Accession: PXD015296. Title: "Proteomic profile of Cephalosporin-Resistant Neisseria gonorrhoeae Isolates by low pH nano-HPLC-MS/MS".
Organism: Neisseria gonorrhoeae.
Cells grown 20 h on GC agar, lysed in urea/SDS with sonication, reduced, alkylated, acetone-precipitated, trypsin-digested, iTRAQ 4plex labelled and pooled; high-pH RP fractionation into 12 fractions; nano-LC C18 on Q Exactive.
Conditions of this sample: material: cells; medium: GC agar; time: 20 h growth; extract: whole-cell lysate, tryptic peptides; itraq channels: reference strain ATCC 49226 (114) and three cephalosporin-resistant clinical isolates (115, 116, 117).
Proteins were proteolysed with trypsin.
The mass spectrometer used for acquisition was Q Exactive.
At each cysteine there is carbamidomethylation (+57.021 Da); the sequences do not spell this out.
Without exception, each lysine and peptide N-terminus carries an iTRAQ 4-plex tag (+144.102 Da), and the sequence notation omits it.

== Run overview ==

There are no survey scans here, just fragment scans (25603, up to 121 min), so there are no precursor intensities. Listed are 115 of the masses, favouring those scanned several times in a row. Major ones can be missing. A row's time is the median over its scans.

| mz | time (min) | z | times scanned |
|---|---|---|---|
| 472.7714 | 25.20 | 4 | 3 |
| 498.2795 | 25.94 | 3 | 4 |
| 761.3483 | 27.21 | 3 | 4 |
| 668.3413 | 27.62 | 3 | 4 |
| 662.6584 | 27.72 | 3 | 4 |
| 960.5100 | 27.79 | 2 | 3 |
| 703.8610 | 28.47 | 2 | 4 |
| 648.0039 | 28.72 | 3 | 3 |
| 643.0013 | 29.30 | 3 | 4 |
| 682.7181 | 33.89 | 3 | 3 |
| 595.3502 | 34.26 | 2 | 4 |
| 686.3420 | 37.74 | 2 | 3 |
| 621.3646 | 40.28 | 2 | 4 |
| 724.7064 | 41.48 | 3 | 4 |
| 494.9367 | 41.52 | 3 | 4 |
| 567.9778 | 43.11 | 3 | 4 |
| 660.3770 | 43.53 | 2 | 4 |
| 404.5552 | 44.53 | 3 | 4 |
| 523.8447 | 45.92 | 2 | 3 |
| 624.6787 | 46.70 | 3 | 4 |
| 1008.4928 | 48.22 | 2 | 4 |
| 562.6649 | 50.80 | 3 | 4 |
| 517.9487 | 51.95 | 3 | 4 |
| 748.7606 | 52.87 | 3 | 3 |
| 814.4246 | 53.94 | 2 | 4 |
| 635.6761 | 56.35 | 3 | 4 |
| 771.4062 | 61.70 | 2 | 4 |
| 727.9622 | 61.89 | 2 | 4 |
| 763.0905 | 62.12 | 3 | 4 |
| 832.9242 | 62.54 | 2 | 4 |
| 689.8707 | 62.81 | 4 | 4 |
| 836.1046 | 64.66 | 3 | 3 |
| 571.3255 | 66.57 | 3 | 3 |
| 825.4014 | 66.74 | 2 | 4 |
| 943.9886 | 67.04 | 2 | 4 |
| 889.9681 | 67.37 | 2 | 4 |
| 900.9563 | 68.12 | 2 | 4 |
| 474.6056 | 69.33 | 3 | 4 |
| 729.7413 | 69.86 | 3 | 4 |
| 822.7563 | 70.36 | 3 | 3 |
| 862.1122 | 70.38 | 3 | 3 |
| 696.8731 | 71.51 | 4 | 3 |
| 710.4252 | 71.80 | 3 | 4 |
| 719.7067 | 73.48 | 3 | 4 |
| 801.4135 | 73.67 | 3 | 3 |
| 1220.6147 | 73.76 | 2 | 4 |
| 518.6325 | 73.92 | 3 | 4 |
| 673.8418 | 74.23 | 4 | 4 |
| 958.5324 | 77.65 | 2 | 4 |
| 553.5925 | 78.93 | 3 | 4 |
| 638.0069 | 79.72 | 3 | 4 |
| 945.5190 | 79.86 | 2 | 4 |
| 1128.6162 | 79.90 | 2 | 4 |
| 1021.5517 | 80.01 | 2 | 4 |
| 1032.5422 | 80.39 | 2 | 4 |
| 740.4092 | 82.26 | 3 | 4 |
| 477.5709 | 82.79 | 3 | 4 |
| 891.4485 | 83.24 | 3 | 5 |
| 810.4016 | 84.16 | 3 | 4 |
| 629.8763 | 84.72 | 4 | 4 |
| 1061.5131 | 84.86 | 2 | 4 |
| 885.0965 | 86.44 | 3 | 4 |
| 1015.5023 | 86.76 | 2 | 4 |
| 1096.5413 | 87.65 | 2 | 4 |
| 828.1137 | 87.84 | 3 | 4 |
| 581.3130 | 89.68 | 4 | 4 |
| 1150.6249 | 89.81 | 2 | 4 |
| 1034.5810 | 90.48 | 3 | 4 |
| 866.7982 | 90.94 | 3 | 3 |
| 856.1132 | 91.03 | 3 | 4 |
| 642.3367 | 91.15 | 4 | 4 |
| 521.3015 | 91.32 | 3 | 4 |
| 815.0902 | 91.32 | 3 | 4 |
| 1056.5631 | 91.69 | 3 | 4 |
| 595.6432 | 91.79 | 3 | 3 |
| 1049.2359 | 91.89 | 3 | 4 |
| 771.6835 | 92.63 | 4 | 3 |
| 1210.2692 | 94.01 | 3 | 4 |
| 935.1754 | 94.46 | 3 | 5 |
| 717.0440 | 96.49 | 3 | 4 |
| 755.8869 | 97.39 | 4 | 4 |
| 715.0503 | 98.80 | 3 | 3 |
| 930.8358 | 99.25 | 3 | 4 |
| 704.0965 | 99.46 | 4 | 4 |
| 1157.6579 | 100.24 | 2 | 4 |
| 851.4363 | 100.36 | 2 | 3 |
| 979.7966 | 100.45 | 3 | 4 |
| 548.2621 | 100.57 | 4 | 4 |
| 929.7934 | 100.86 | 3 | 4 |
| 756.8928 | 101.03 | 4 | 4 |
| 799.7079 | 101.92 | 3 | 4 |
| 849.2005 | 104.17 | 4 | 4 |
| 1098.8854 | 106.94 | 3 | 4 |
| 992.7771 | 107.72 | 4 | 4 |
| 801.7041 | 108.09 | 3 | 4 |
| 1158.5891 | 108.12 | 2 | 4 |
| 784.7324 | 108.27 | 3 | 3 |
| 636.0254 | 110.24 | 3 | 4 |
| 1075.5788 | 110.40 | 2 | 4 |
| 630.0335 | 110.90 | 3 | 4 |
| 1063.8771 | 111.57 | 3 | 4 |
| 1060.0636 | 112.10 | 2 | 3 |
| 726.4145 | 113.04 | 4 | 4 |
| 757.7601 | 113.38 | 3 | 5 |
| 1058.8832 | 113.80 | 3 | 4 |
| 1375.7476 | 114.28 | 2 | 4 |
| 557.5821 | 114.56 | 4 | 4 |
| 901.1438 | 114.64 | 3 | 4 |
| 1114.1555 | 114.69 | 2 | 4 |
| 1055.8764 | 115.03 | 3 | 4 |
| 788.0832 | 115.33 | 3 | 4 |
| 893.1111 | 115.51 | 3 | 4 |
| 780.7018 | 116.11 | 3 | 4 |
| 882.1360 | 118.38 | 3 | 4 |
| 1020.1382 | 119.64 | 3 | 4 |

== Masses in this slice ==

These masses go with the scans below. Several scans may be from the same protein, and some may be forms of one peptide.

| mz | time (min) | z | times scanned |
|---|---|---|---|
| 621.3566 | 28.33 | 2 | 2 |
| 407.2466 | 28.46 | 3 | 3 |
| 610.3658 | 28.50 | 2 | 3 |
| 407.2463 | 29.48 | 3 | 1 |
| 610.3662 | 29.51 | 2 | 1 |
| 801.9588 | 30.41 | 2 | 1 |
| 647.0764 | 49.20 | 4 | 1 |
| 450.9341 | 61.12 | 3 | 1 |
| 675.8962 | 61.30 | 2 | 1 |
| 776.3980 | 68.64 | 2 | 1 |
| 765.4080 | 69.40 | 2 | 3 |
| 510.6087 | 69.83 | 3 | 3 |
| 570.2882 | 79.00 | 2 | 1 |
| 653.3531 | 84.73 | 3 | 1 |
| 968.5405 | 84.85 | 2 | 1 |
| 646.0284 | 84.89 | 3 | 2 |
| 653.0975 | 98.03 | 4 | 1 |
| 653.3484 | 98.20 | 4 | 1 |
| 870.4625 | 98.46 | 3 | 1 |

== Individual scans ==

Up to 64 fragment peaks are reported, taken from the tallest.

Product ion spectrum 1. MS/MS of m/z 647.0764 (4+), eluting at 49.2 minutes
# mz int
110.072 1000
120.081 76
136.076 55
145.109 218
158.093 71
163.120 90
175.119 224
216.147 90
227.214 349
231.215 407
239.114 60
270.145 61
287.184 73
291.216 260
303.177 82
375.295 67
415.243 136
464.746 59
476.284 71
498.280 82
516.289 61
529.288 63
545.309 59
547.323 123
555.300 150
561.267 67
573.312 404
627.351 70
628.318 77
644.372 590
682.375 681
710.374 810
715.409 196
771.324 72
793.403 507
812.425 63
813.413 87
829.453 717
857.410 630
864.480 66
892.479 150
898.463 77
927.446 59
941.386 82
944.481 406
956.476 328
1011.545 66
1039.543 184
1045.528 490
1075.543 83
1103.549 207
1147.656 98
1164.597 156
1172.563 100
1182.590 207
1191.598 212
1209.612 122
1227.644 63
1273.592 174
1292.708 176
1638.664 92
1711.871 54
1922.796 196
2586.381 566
Fragment annotation: 175.119 y1, 476.284 y4, 547.323 y5, 644.372 y6, 715.409 y7, 829.453 y8, 216.147 b1, 287.184 b2, 415.243 b3, 516.289 b4, 573.312 b5, 710.374 b6, 857.410 b7, 956.476 b8, 1103.549 b9, 158.093 y1-NH3, 627.351 y6-NH3, 812.425 y8-NH3, 1711.871 y16-NH3, 498.280 b4-H2O, 555.300 b5-H2O, 892.479 b8-CH4SO, 1039.543 b9-CH4SO, 1172.563 b10-H2O, 927.446 b16-NH3(2+), 682.375 a6, 1075.543 a9, 239.114 int HT, 270.145 int PAT, 110.072 H immonium, 120.081 F immonium, 145.109 intact tag
Top hit: AAQTGHM(+15.99)VFSTLHTNNAPATLSR
How sure: probable
Other possibilities: n/a

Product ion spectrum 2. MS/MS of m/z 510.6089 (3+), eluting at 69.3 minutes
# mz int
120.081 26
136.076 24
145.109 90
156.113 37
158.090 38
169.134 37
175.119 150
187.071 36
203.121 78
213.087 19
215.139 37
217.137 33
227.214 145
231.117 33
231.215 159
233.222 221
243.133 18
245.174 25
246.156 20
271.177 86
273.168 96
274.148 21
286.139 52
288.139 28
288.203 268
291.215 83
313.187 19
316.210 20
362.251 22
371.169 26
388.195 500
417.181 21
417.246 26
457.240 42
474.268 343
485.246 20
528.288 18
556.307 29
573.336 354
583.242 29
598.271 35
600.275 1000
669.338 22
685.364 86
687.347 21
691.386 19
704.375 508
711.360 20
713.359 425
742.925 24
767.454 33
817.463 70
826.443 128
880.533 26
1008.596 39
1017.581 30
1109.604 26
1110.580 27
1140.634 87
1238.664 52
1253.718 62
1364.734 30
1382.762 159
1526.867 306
Fragment annotation: 175.119 y1, 288.203 y2, 417.246 y3, 474.268 y4, 573.336 y5, 704.375 y6, 817.463 y7, 273.168 b1, 388.195 b2, 485.246 b3, 600.275 b4, 713.359 b5, 826.443 b6, 158.090 y1-NH3, 271.177 y2-NH3, 457.240 y4-NH3, 556.307 y5-NH3, 687.347 y6-NH3, 371.169 b2-NH3, 583.242 b4-NH3, 245.174 a1, 685.364 a5, 187.071 int GE, 203.121 int MV-CO, 213.087 int DP, 215.139 int EI-CO, 231.117 int MV, 243.133 int EI, 286.139 int VGE, 288.139 int MVG, 417.181 int MVGE, 145.109 intact tag
Top hit: QDPDIIMVGEIR
How sure: confident
Other possibilities: n/a

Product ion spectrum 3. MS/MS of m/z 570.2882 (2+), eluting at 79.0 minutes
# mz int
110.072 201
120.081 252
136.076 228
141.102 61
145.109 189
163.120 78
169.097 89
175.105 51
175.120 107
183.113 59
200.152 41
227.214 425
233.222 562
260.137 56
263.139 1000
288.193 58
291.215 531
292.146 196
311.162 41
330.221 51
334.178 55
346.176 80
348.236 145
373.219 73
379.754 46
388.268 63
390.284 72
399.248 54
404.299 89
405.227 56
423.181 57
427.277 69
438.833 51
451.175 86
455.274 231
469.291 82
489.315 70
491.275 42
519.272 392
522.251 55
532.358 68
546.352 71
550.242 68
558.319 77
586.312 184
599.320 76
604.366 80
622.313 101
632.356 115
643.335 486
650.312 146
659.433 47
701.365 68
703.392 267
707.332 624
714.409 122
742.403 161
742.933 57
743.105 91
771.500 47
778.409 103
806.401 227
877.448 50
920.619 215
Fragment annotation: 263.139 y2, 334.178 y3, 292.146 b1, 405.227 b2, 519.272 b3, 650.312 b4, 707.332 b5, 806.401 b6, 877.448 b7, 455.274 b3-CH4SO, 586.312 b4-CH4SO, 643.335 b5-CH4SO, 742.403 b6-CH4SO, 491.275 a3, 622.313 a4, 778.409 a6, 120.081 F immonium, 145.109 intact tag
Top hit: M(+15.99)LNMGVAPF
How sure: confident
Other possibilities: n/a

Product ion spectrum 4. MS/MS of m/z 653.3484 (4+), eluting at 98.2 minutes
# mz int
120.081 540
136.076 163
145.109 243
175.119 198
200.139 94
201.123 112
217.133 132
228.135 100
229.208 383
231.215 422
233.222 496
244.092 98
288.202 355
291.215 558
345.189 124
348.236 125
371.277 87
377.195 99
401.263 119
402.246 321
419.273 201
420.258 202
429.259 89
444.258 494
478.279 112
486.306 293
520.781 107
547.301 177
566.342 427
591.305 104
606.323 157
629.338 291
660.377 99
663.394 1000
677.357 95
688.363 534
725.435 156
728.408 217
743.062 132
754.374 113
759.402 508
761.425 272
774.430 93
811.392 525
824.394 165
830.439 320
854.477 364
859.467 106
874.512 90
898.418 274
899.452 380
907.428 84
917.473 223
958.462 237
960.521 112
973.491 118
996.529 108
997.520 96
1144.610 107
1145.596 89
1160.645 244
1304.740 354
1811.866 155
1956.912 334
Fragment annotation: 291.215 y1, 419.273 y2, 566.342 y3, 663.394 y4, 996.529 y7, 371.277 b2, 486.306 b3, 688.363 b5, 759.402 b6, 830.439 b7, 917.473 b8, 1144.610 b10, 401.263 y2-H2O, 402.246 y2-NH3, 774.430 y5-H2O, 899.452 b8-H2O, 120.081 F immonium, 145.109 intact tag
Top hit: ILN(+0.98)SDAASLNIDQLGFEPFQK picked at isotope +1
How sure: probable
Other possibilities: n/a

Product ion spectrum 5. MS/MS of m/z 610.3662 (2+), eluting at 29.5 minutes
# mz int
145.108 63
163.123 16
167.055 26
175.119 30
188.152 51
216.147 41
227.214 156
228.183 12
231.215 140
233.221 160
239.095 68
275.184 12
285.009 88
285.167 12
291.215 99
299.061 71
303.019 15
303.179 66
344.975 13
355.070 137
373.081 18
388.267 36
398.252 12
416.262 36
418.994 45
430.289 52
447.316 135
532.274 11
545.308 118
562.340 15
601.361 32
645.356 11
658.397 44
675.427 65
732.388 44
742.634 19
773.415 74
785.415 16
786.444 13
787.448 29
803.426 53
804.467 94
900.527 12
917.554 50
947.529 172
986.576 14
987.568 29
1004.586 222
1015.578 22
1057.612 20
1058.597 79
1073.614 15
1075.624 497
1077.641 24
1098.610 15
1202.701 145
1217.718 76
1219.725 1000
Fragment annotation: 291.215 y1, 447.316 y2, 562.340 y3, 675.427 y4, 804.467 y5, 917.554 y6, 1004.586 y7, 216.147 b1, 303.179 b2, 416.262 b3, 545.308 b4, 773.415 b6, 430.289 y2-NH3, 787.448 y5-NH3, 900.527 y6-NH3, 986.576 y7-H2O, 987.568 y7-NH3, 285.167 b2-H2O, 398.252 b3-H2O, 188.152 a1, 275.184 a2, 388.267 a3, 601.361 p-H2O(2+), 1219.725 p, 145.108 intact tag
Top hit: ASIEIDRK
How sure: confident
Other possibilities: n/a

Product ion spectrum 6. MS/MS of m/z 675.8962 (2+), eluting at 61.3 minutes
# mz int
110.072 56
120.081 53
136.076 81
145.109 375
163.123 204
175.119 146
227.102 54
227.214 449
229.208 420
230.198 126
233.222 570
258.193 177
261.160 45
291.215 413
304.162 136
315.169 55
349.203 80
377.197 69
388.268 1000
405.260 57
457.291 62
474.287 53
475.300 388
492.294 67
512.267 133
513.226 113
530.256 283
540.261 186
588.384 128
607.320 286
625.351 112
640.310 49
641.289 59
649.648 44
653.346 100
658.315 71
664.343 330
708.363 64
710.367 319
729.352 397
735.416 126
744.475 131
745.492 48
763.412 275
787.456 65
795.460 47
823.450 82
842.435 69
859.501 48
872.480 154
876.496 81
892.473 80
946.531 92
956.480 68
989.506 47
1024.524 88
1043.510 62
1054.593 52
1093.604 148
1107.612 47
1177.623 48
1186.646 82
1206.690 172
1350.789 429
Fragment annotation: 291.215 y1, 388.268 y2, 475.300 y3, 588.384 y4, 744.475 y6, 859.501 y7, 946.531 y8, 1093.604 y9, 258.193 b1, 405.260 b2, 492.294 b3, 607.320 b4, 664.343 b5, 763.412 b6, 876.496 b7, 457.291 y3-H2O, 474.287 b3-H2O, 230.198 a1, 735.416 a6, 1350.789 p, 120.081 F immonium, 145.109 intact tag
Top hit: LFSDGVISPK
How sure: confident
Other possibilities: n/a

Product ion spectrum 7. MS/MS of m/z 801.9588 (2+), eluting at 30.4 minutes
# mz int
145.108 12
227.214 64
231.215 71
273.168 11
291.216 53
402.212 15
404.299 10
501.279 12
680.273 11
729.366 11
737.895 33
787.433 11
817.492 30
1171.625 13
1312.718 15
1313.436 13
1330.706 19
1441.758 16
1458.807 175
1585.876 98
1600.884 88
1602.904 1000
Fragment annotation: 291.216 y1, 404.299 y2, 817.492 y7, 273.168 b1, 402.212 b2, 501.279 b3, 1602.904 p, 145.108 intact tag
Top hit: QEVERPSASALK
How sure: probable
Other possibilities: n/a

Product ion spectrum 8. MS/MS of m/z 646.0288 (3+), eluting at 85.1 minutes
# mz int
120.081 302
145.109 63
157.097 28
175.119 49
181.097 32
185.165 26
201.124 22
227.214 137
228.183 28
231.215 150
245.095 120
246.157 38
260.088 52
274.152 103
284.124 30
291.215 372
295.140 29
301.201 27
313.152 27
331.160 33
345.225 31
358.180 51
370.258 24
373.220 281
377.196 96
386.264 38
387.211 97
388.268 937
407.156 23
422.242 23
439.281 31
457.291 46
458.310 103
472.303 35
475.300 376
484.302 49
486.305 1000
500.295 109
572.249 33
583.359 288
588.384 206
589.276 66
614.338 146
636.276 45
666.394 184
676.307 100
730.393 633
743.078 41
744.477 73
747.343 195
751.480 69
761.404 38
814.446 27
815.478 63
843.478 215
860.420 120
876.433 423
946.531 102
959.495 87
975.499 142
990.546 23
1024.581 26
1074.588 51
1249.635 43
Against scan 6, this peptide measures about 585.29 Da heavier. Recurring here: that scan's y1, y2, y3, y4, y6 and y8. Shifted by that mass: scan 6's b1 to 843.478 (b6 here), b2 to 990.546 (b7 here), b5 to 1249.635 (b10 here).
Fragment annotation: 291.215 y1, 388.268 y2, 475.300 y3, 588.384 y4, 744.477 y6, 946.531 y8, 274.152 b1, 373.220 b2, 486.305 b3, 583.359 b4, 730.393 b5, 843.478 b6, 990.546 b7, 1249.635 b10, 370.258 y2-H2O, 457.291 y3-H2O, 666.394 b5-CH4SO, 246.157 a1, 345.225 a2, 458.310 a3, 815.478 a6, 157.097 int GV, 201.124 int IS, 245.095 int PM(+15.99), 260.088 int SDG, 358.180 int LPM(+15.99), 407.156 int FSDG, 120.081 F immonium, 145.109 intact tag
Top hit: EVLPM(+15.99)LFSDGVISPK
How sure: confident
Other possibilities: n/a
Probable co-eluting peptide: AGNLNFDVVIASPDAMR (3+), giving 175.119 y1, 377.196 y3, 387.211 b3, 500.295 b4, 589.276 y5, 614.338 b5, 676.307 y6, 747.343 y7, 761.404 b6, 876.433 b7, 959.495 y9, 975.499 b8

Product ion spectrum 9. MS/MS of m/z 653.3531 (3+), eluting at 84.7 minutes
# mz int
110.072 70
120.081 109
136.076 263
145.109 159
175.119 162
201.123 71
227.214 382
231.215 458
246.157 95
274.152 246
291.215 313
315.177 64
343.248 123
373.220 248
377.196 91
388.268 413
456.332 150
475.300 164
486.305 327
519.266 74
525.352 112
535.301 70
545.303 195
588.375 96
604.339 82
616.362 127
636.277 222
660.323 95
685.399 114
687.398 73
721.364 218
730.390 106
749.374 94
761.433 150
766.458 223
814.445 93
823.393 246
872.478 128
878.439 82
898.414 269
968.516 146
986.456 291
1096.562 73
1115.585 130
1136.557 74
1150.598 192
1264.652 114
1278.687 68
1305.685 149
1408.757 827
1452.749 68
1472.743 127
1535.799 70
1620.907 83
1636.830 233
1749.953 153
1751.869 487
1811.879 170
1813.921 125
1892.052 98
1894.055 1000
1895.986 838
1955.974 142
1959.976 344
Compared with scan 8, the neutral mass is about 21.97 Da heavier. Recurring here: scan 8's b1, b2, b3, b5, y1, y2 and y3. Moved by the same mass: that scan's y8 to 968.516.
Fragment annotation: 291.215 y1, 388.268 y2, 475.300 y3, 968.516 y8, 1115.585 y9, 274.152 b1, 373.220 b2, 486.305 b3, 730.390 b5, 1408.757 y12-CH4SO, 1620.907 y14-CH4SO, 246.157 a1, 120.081 F immonium, 145.109 intact tag
Top hit: EVLPM(+15.99)LFSDGVISPK with a sodium ion in place of a proton (+21.982 Da); the site is not settled
How sure: probable
Other possibilities: n/a

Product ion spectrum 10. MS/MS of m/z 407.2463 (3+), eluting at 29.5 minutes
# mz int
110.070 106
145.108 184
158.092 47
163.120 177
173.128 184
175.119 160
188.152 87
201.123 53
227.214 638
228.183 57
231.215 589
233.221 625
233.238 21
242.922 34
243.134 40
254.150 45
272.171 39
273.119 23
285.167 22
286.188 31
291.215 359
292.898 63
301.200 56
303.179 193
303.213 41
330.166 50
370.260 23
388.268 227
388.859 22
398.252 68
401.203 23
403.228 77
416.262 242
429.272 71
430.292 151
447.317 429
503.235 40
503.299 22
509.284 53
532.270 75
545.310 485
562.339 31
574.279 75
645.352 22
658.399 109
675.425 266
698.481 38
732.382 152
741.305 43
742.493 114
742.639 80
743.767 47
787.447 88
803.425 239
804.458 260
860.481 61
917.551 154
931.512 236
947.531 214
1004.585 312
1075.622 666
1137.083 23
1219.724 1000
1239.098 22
The same neutral mass as scan 5, at another charge and at about the same time. Shared peaks include scan 5's b3, b4, y1, y2, y3, y4, y6 and y7.
Fragment annotation: 291.215 y1, 447.317 y2, 562.339 y3, 675.425 y4, 917.551 y6, 1004.585 y7, 303.179 b2, 416.262 b3, 545.310 b4, 430.292 y2-NH3, 787.447 y5-NH3, 285.167 b2-H2O, 398.252 b3-H2O, 188.152 a1, 388.268 a3, 1219.724 p, 330.166 int SIE, 145.108 intact tag
Top hit: ASIEIDRK
How sure: confident
Other possibilities: n/a

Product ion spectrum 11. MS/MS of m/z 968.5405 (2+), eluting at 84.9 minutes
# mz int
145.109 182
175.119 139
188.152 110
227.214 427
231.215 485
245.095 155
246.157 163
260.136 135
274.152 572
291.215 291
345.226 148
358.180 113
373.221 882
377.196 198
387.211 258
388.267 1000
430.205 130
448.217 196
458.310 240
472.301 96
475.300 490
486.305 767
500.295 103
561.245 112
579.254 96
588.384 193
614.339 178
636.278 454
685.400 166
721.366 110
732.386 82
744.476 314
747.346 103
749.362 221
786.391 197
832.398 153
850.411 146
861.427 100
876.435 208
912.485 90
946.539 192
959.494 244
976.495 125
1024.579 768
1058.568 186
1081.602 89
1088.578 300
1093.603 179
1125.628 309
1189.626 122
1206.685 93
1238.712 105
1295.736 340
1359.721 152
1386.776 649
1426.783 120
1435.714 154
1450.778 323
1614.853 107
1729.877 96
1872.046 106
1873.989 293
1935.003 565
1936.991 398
Same neutral mass as scan 8, at another charge and at about the same time. Recurring here: scan 8's b2, b3, y1, y2, y3, y4, y6 and y8.
Fragment annotation: 291.215 y1, 388.267 y2, 475.300 y3, 588.384 y4, 744.476 y6, 946.539 y8, 1093.603 y9, 1206.685 y10, 1450.778 y12, 274.152 b1, 373.221 b2, 486.305 b3, 1386.776 y12-CH4SO, 246.157 a1, 345.226 a2, 458.310 a3, 358.180 int LPM(+15.99), 145.109 intact tag
Top hit: EVLPM(+15.99)LFSDGVISPK
How sure: confident
Other possibilities: n/a
Probable co-eluting peptide: AGNLNFDVVIASPDAMR (2+), giving 175.119 y1, 377.196 y3, 387.211 b3, 500.295 b4, 614.339 b5, 747.346 y7, 876.435 b7, 959.494 y9, 1058.568 y10

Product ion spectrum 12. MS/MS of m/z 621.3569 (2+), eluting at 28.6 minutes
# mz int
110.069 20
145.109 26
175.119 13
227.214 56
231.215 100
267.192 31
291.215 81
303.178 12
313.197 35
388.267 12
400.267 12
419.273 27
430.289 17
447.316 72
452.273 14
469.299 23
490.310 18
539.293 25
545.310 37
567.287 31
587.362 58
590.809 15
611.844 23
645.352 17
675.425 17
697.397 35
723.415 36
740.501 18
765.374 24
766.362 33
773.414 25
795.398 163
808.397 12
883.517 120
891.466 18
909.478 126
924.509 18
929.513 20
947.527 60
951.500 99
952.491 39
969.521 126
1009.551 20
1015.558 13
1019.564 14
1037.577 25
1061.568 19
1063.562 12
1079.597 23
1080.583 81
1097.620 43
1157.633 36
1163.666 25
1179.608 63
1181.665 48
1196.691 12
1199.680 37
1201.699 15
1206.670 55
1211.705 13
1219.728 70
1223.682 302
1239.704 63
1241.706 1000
Fragment annotation: -
Top hit: not identified

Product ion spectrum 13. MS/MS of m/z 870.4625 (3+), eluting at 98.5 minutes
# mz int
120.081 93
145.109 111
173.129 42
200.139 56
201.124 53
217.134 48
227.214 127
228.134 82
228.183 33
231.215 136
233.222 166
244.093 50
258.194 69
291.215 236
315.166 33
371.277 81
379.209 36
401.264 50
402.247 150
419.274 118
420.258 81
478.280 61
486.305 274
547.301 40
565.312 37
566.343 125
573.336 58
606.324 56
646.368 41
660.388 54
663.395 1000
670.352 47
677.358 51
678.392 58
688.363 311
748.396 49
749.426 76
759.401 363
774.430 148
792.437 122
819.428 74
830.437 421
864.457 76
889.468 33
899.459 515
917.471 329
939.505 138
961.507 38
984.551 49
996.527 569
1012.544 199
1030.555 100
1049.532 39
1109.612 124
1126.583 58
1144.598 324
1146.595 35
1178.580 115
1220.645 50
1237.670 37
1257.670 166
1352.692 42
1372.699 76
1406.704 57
Fragment annotation: 291.215 y1, 419.274 y2, 566.343 y3, 663.395 y4, 792.437 y5, 939.505 y6, 996.527 y7, 1109.612 y8, 1237.670 y9, 1352.692 y10, 961.507 y16(2+), 258.194 b1, 371.277 b2, 486.305 b3, 573.336 b4, 688.363 b5, 759.401 b6, 830.437 b7, 917.471 b8, 1030.555 b9, 1144.598 b10, 1257.670 b11, 1372.699 b12, 401.264 y2-H2O, 402.247 y2-NH3, 646.368 y4-NH3, 774.430 y5-H2O, 1220.645 y9-NH3, 670.352 b5-H2O, 899.459 b8-H2O, 1012.544 b9-H2O, 1126.583 b10-H2O, 864.457 p-H2O(3+), 173.129 int SL-CO, 200.139 int LN-CO, 201.124 int SL, 228.134 int LN, 244.093 int DQ, 315.166 int SLN, 120.081 F immonium, 145.109 intact tag
Top hit: ILN(+0.98)SDAASLNIDQLGFEPFQK
How sure: confident
Other possibilities: n/a

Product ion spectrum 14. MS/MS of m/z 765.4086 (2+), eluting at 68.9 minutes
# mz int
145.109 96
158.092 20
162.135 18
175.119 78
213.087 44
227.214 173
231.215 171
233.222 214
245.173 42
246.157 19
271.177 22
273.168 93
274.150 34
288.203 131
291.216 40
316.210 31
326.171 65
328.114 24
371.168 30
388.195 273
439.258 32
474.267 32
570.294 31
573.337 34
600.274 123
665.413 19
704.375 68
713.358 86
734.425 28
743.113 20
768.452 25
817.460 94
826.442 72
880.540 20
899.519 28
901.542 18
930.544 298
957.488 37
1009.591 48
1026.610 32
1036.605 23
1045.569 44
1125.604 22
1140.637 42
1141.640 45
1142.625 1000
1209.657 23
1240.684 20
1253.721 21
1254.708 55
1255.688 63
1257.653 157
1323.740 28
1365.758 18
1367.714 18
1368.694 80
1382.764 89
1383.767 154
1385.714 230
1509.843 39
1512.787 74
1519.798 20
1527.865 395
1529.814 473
Same neutral mass as scan 2, at another charge and at about the same time. The peaks in common include scan 2's b5, b6, y1, y2, y4, y5, y6 and y7.
Fragment annotation: 175.119 y1, 288.203 y2, 474.267 y4, 573.337 y5, 704.375 y6, 817.460 y7, 930.544 y8, 1045.569 y9, 1142.625 y10, 1257.653 y11, 273.168 b1, 388.195 b2, 600.274 b4, 713.358 b5, 826.442 b6, 957.488 b7, 158.092 y1-NH3, 271.177 y2-NH3, 1125.604 y10-NH3, 371.168 b2-NH3, 245.173 a1, 1529.814 p, 213.087 int DP, 326.171 int PDI, 328.114 int DPD, 439.258 int PDII, 570.294 int PDIIM, 145.109 intact tag
Top hit: QDPDIIMVGEIR
How sure: confident
Other possibilities: n/a

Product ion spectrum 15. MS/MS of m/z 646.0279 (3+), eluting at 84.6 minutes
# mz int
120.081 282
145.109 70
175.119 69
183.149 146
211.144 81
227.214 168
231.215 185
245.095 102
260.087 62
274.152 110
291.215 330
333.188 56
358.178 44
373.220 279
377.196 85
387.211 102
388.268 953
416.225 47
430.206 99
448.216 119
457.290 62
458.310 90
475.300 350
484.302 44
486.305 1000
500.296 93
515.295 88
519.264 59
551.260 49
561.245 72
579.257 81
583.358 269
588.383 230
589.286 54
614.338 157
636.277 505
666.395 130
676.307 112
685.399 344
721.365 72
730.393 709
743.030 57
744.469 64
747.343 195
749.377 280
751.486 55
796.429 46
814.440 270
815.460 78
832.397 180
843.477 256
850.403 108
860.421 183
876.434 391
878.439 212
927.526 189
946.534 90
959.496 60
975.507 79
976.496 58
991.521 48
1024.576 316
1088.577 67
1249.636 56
Same precursor as scan 8. The peaks in common include scan 8's b6, b10, y1, y2, y3, y4, y6 and y8.
Fragment annotation: 291.215 y1, 388.268 y2, 475.300 y3, 588.383 y4, 744.469 y6, 946.534 y8, 274.152 b1, 373.220 b2, 486.305 b3, 583.358 b4, 730.393 b5, 843.477 b6, 1249.636 b10, 457.290 y3-H2O, 666.395 b5-CH4SO, 458.310 a3, 183.149 int LP-CO, 211.144 int LP, 245.095 int PM(+15.99), 260.087 int SDG, 358.178 int LPM(+15.99), 120.081 F immonium, 145.109 intact tag
Top hit: EVLPM(+15.99)LFSDGVISPK
How sure: confident
Other possibilities: n/a
Probable co-eluting peptide: DTSMGLTPLEGLVM(+15.99)GTR (3+), giving 175.119 y1, 333.188 y3, 448.216 b3, 579.257 b4, 636.277 b5, 878.439 y8, 991.521 y9, 1088.577 y10

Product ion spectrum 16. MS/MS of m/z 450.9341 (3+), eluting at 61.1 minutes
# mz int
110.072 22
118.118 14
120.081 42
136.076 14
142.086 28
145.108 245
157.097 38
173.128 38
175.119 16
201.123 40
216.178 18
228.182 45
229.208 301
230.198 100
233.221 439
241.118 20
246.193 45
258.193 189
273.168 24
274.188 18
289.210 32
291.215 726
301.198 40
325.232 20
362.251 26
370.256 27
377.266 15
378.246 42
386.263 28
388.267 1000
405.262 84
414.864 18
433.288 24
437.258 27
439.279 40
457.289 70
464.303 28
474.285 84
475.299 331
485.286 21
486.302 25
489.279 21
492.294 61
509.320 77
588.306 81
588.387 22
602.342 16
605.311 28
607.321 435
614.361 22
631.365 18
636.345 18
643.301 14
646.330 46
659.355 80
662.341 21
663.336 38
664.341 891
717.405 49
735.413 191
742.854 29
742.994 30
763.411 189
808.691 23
Same neutral mass as scan 6, in a different charge state and at about the same time. Recurring here: that scan's b3, b4, b5, b6, y1, y2, y3 and y4.
Fragment annotation: 291.215 y1, 388.267 y2, 475.299 y3, 588.387 y4, 258.193 b1, 405.262 b2, 492.294 b3, 607.321 b4, 664.341 b5, 763.411 b6, 274.188 y1-NH3, 370.256 y2-H2O, 457.289 y3-H2O, 474.285 b3-H2O, 646.330 b5-H2O, 230.198 a1, 377.266 a2, 464.303 a3, 636.345 a5, 735.413 a6, 157.097 int GV, 173.128 int IS-CO, 201.123 int IS, 120.081 F immonium, 145.108 intact tag
Top hit: LFSDGVISPK
How sure: confident
Other possibilities: n/a

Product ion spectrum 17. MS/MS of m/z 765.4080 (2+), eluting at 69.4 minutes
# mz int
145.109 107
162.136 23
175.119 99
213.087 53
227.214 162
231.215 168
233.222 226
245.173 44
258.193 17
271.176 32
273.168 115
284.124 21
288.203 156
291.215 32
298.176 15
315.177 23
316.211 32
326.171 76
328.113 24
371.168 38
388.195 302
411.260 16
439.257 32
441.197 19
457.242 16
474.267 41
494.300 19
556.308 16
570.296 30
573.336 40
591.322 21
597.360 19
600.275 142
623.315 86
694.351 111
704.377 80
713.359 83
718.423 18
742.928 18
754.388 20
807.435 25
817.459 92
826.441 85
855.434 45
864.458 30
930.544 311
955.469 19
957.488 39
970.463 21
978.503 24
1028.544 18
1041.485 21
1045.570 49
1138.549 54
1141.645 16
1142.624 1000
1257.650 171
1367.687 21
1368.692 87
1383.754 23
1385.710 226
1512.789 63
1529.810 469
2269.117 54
Same precursor as scan 14. Shared peaks include that scan's y4, y5, y6, y7, y8, y9, y10 and y11.
Fragment annotation: 175.119 y1, 288.203 y2, 474.267 y4, 573.336 y5, 704.377 y6, 817.459 y7, 930.544 y8, 1045.570 y9, 1142.624 y10, 1257.650 y11, 273.168 b1, 388.195 b2, 600.275 b4, 713.359 b5, 826.441 b6, 957.488 b7, 271.176 y2-NH3, 457.242 y4-NH3, 556.308 y5-NH3, 1028.544 y9-NH3, 371.168 b2-NH3, 245.173 a1, 1529.810 p, 213.087 int DP, 326.171 int PDI, 328.113 int DPD, 439.257 int PDII, 441.197 int DPDI, 570.296 int PDIIM, 145.109 intact tag
Top hit: QDPDIIMVGEIR
How sure: confident
Other possibilities: n/a

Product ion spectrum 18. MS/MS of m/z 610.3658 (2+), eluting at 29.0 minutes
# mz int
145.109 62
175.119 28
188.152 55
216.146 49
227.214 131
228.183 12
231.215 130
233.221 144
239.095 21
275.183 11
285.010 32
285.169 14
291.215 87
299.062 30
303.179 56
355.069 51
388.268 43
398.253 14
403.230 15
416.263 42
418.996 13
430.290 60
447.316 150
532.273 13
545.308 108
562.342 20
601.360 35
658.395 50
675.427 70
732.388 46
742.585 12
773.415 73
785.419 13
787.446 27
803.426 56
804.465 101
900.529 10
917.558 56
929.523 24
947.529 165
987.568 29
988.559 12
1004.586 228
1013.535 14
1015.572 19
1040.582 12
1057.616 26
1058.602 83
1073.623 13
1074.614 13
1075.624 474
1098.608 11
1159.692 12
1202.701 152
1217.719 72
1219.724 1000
The same neutral mass as scan 10, at another charge and at about the same time. Recurring here: that scan's b3, b4, y1, y2, y3, y4, y6 and y7.
Fragment annotation: 291.215 y1, 447.316 y2, 562.342 y3, 675.427 y4, 804.465 y5, 917.558 y6, 1004.586 y7, 216.146 b1, 303.179 b2, 416.263 b3, 545.308 b4, 658.395 b5, 773.415 b6, 929.523 b7, 430.290 y2-NH3, 787.446 y5-NH3, 900.529 y6-NH3, 987.568 y7-NH3, 285.169 b2-H2O, 398.253 b3-H2O, 188.152 a1, 275.183 a2, 388.268 a3, 601.360 p-H2O(2+), 1219.724 p, 145.109 intact tag
Top hit: ASIEIDRK
How sure: confident
Other possibilities: n/a

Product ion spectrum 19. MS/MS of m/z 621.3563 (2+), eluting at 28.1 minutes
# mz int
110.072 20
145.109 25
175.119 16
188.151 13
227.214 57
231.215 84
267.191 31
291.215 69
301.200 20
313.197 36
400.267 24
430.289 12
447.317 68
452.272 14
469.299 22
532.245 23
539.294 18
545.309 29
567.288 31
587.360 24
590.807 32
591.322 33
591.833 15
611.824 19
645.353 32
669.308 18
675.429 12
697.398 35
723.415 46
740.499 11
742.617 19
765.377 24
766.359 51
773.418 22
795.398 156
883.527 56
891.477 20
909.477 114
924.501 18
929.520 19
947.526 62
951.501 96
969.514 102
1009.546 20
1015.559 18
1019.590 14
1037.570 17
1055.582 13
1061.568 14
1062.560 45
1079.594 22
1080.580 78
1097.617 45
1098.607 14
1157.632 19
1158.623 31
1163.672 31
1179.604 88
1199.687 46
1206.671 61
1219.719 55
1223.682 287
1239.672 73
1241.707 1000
Fragment annotation: -
Top hit: unidentified

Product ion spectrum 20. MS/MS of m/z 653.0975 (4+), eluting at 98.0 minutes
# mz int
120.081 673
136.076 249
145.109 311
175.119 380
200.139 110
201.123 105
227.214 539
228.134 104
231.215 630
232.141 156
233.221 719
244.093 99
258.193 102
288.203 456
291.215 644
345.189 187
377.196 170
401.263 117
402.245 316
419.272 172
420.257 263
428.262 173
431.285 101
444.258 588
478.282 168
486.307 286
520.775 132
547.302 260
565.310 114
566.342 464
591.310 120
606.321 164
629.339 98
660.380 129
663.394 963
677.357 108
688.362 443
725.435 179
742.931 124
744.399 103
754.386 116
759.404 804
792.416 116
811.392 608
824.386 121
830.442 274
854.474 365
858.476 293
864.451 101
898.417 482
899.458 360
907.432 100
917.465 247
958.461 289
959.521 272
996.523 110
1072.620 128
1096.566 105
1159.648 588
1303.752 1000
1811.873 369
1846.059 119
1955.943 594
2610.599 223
The same neutral mass as scan 13, in a different charge state and at about the same time. Shared peaks include scan 13's b6, b7, b8, y1, y2, y3, y4 and y7.
Fragment annotation: 291.215 y1, 419.272 y2, 566.342 y3, 663.394 y4, 996.523 y7, 258.193 b1, 486.307 b3, 688.362 b5, 759.404 b6, 830.442 b7, 917.465 b8, 401.263 y2-H2O, 402.245 y2-NH3, 899.458 b8-H2O, 120.081 F immonium, 145.109 intact tag
Top hit: ILN(+0.98)SDAASLNIDQLGFEPFQK
How sure: probable
Other possibilities: n/a

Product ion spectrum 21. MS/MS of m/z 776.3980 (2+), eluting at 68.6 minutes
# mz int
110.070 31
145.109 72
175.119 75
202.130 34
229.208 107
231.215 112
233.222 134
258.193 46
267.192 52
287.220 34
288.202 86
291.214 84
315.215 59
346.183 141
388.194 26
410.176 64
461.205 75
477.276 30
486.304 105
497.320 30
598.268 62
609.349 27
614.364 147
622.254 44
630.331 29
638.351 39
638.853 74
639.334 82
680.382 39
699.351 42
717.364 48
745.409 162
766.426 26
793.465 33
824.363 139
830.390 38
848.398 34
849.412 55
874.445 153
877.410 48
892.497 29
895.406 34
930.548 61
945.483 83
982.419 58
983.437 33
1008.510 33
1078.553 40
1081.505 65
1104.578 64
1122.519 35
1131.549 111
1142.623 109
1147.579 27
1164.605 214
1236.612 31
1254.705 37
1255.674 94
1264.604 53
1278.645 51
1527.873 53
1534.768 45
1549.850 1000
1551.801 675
Fragment annotation: 175.119 y1, 288.202 y2, 930.548 y8, 1164.605 y10, 388.194 b2, 622.254 b4, 1264.604 b10, 1147.579 y10-NH3, 1551.801 p, 145.109 intact tag
Top hit: QDPDIIMVGEIR and a sodium ion in place of a proton (+21.982 Da), position not fixed by the fragments
How sure: possible
Other possibilities: n/a

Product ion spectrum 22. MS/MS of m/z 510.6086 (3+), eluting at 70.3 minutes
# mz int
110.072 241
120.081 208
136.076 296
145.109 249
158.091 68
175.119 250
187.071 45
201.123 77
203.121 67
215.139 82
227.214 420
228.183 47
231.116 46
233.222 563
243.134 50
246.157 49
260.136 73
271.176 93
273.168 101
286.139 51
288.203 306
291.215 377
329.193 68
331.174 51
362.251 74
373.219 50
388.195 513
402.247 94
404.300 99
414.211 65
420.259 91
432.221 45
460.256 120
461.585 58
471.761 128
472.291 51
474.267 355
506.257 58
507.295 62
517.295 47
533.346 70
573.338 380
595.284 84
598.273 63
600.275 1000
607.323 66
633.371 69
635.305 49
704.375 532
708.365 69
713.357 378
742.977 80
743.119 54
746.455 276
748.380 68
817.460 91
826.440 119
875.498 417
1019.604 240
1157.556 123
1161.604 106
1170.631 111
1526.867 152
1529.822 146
The same precursor as scan 2. Shared peaks include that scan's b5, b6, y1, y2, y4, y5, y6 and y7.
Fragment annotation: 175.119 y1, 288.203 y2, 474.267 y4, 573.338 y5, 704.375 y6, 817.460 y7, 273.168 b1, 388.195 b2, 600.275 b4, 713.357 b5, 826.440 b6, 158.091 y1-NH3, 271.176 y2-NH3, 286.139 int VGE, 145.109 intact tag
Top hit: QDPDIIMVGEIR
How sure: confident
Other possibilities: n/a

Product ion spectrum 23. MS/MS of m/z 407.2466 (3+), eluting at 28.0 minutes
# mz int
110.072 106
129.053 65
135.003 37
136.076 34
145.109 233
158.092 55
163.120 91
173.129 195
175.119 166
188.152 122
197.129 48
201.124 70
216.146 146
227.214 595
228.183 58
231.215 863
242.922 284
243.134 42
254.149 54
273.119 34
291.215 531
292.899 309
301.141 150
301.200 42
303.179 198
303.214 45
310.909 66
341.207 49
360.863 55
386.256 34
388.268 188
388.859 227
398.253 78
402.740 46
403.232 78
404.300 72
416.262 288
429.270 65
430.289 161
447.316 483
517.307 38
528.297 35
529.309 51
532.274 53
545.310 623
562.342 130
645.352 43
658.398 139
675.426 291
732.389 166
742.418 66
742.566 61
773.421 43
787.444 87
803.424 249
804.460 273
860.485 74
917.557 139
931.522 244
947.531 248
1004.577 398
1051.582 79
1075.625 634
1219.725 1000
The same neutral mass as scan 5, in a different charge state, but 2 min earlier. Recurring here: scan 5's b6, y1, y2, y3, y4, y5, y6 and y7.
Fragment annotation: 291.215 y1, 447.316 y2, 562.342 y3, 675.426 y4, 804.460 y5, 402.740 y5(2+), 917.557 y6, 1004.577 y7, 216.146 b1, 303.179 b2, 416.262 b3, 545.310 b4, 658.398 b5, 773.421 b6, 430.289 y2-NH3, 787.444 y5-NH3, 398.253 b3-H2O, 188.152 a1, 388.268 a3, 517.307 a4, 1219.725 p, 145.109 intact tag
Top hit: ASIEIDRK
How sure: confident
Other possibilities: n/a

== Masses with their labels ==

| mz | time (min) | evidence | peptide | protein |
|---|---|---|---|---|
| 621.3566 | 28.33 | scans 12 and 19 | unknown | - |
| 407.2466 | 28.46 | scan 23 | ASIEIDRK | rplT |
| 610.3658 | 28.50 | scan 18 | ASIEIDRK | rplT |
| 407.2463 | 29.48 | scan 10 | ASIEIDRK | rplT |
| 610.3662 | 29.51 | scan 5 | ASIEIDRK | rplT |
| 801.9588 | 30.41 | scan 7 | QEVERPSASALK | pilF |
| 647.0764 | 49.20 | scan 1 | AAQTGHM(+15.99)VFSTLHTNNAPATLSR | pilF |
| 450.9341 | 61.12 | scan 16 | LFSDGVISPK | pilF |
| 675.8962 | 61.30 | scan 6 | LFSDGVISPK | pilF |
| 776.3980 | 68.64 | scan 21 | QDPDIIMVGEIR plus a sodium ion in place of a proton (+21.982 Da), site not determined (only a guess) | pilF, if the peptide is right |
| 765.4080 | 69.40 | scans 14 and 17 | QDPDIIMVGEIR | pilF |
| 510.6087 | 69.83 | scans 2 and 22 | QDPDIIMVGEIR | pilF |
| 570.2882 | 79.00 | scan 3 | M(+15.99)LNMGVAPF | pilF |
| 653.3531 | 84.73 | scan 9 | EVLPM(+15.99)LFSDGVISPK with a sodium ion in place of a proton (+21.982 Da); the site is not settled | pilF |
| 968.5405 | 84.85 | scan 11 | EVLPM(+15.99)LFSDGVISPK | pilF |
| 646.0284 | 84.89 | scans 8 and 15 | EVLPM(+15.99)LFSDGVISPK | pilF |
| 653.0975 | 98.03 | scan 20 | ILN(+0.98)SDAASLNIDQLGFEPFQK | pilF |
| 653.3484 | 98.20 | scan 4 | ILN(+0.98)SDAASLNIDQLGFEPFQK picked at isotope +1 | pilF |
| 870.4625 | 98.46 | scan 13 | ILN(+0.98)SDAASLNIDQLGFEPFQK | pilF |

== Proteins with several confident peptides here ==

- Scans 1, 2, 3, 4, 6, 7, 8, 9, 11, 13, 14, 15, 16, 17, 20 and 22: 7 peptides of Type IV pilus assembly protein PilF (pilF, P37094). These scans cover residues 32-46, 277-297, 376-387, 398-429 and 453-464 of its 558 residues. Scan 21 may belong here too.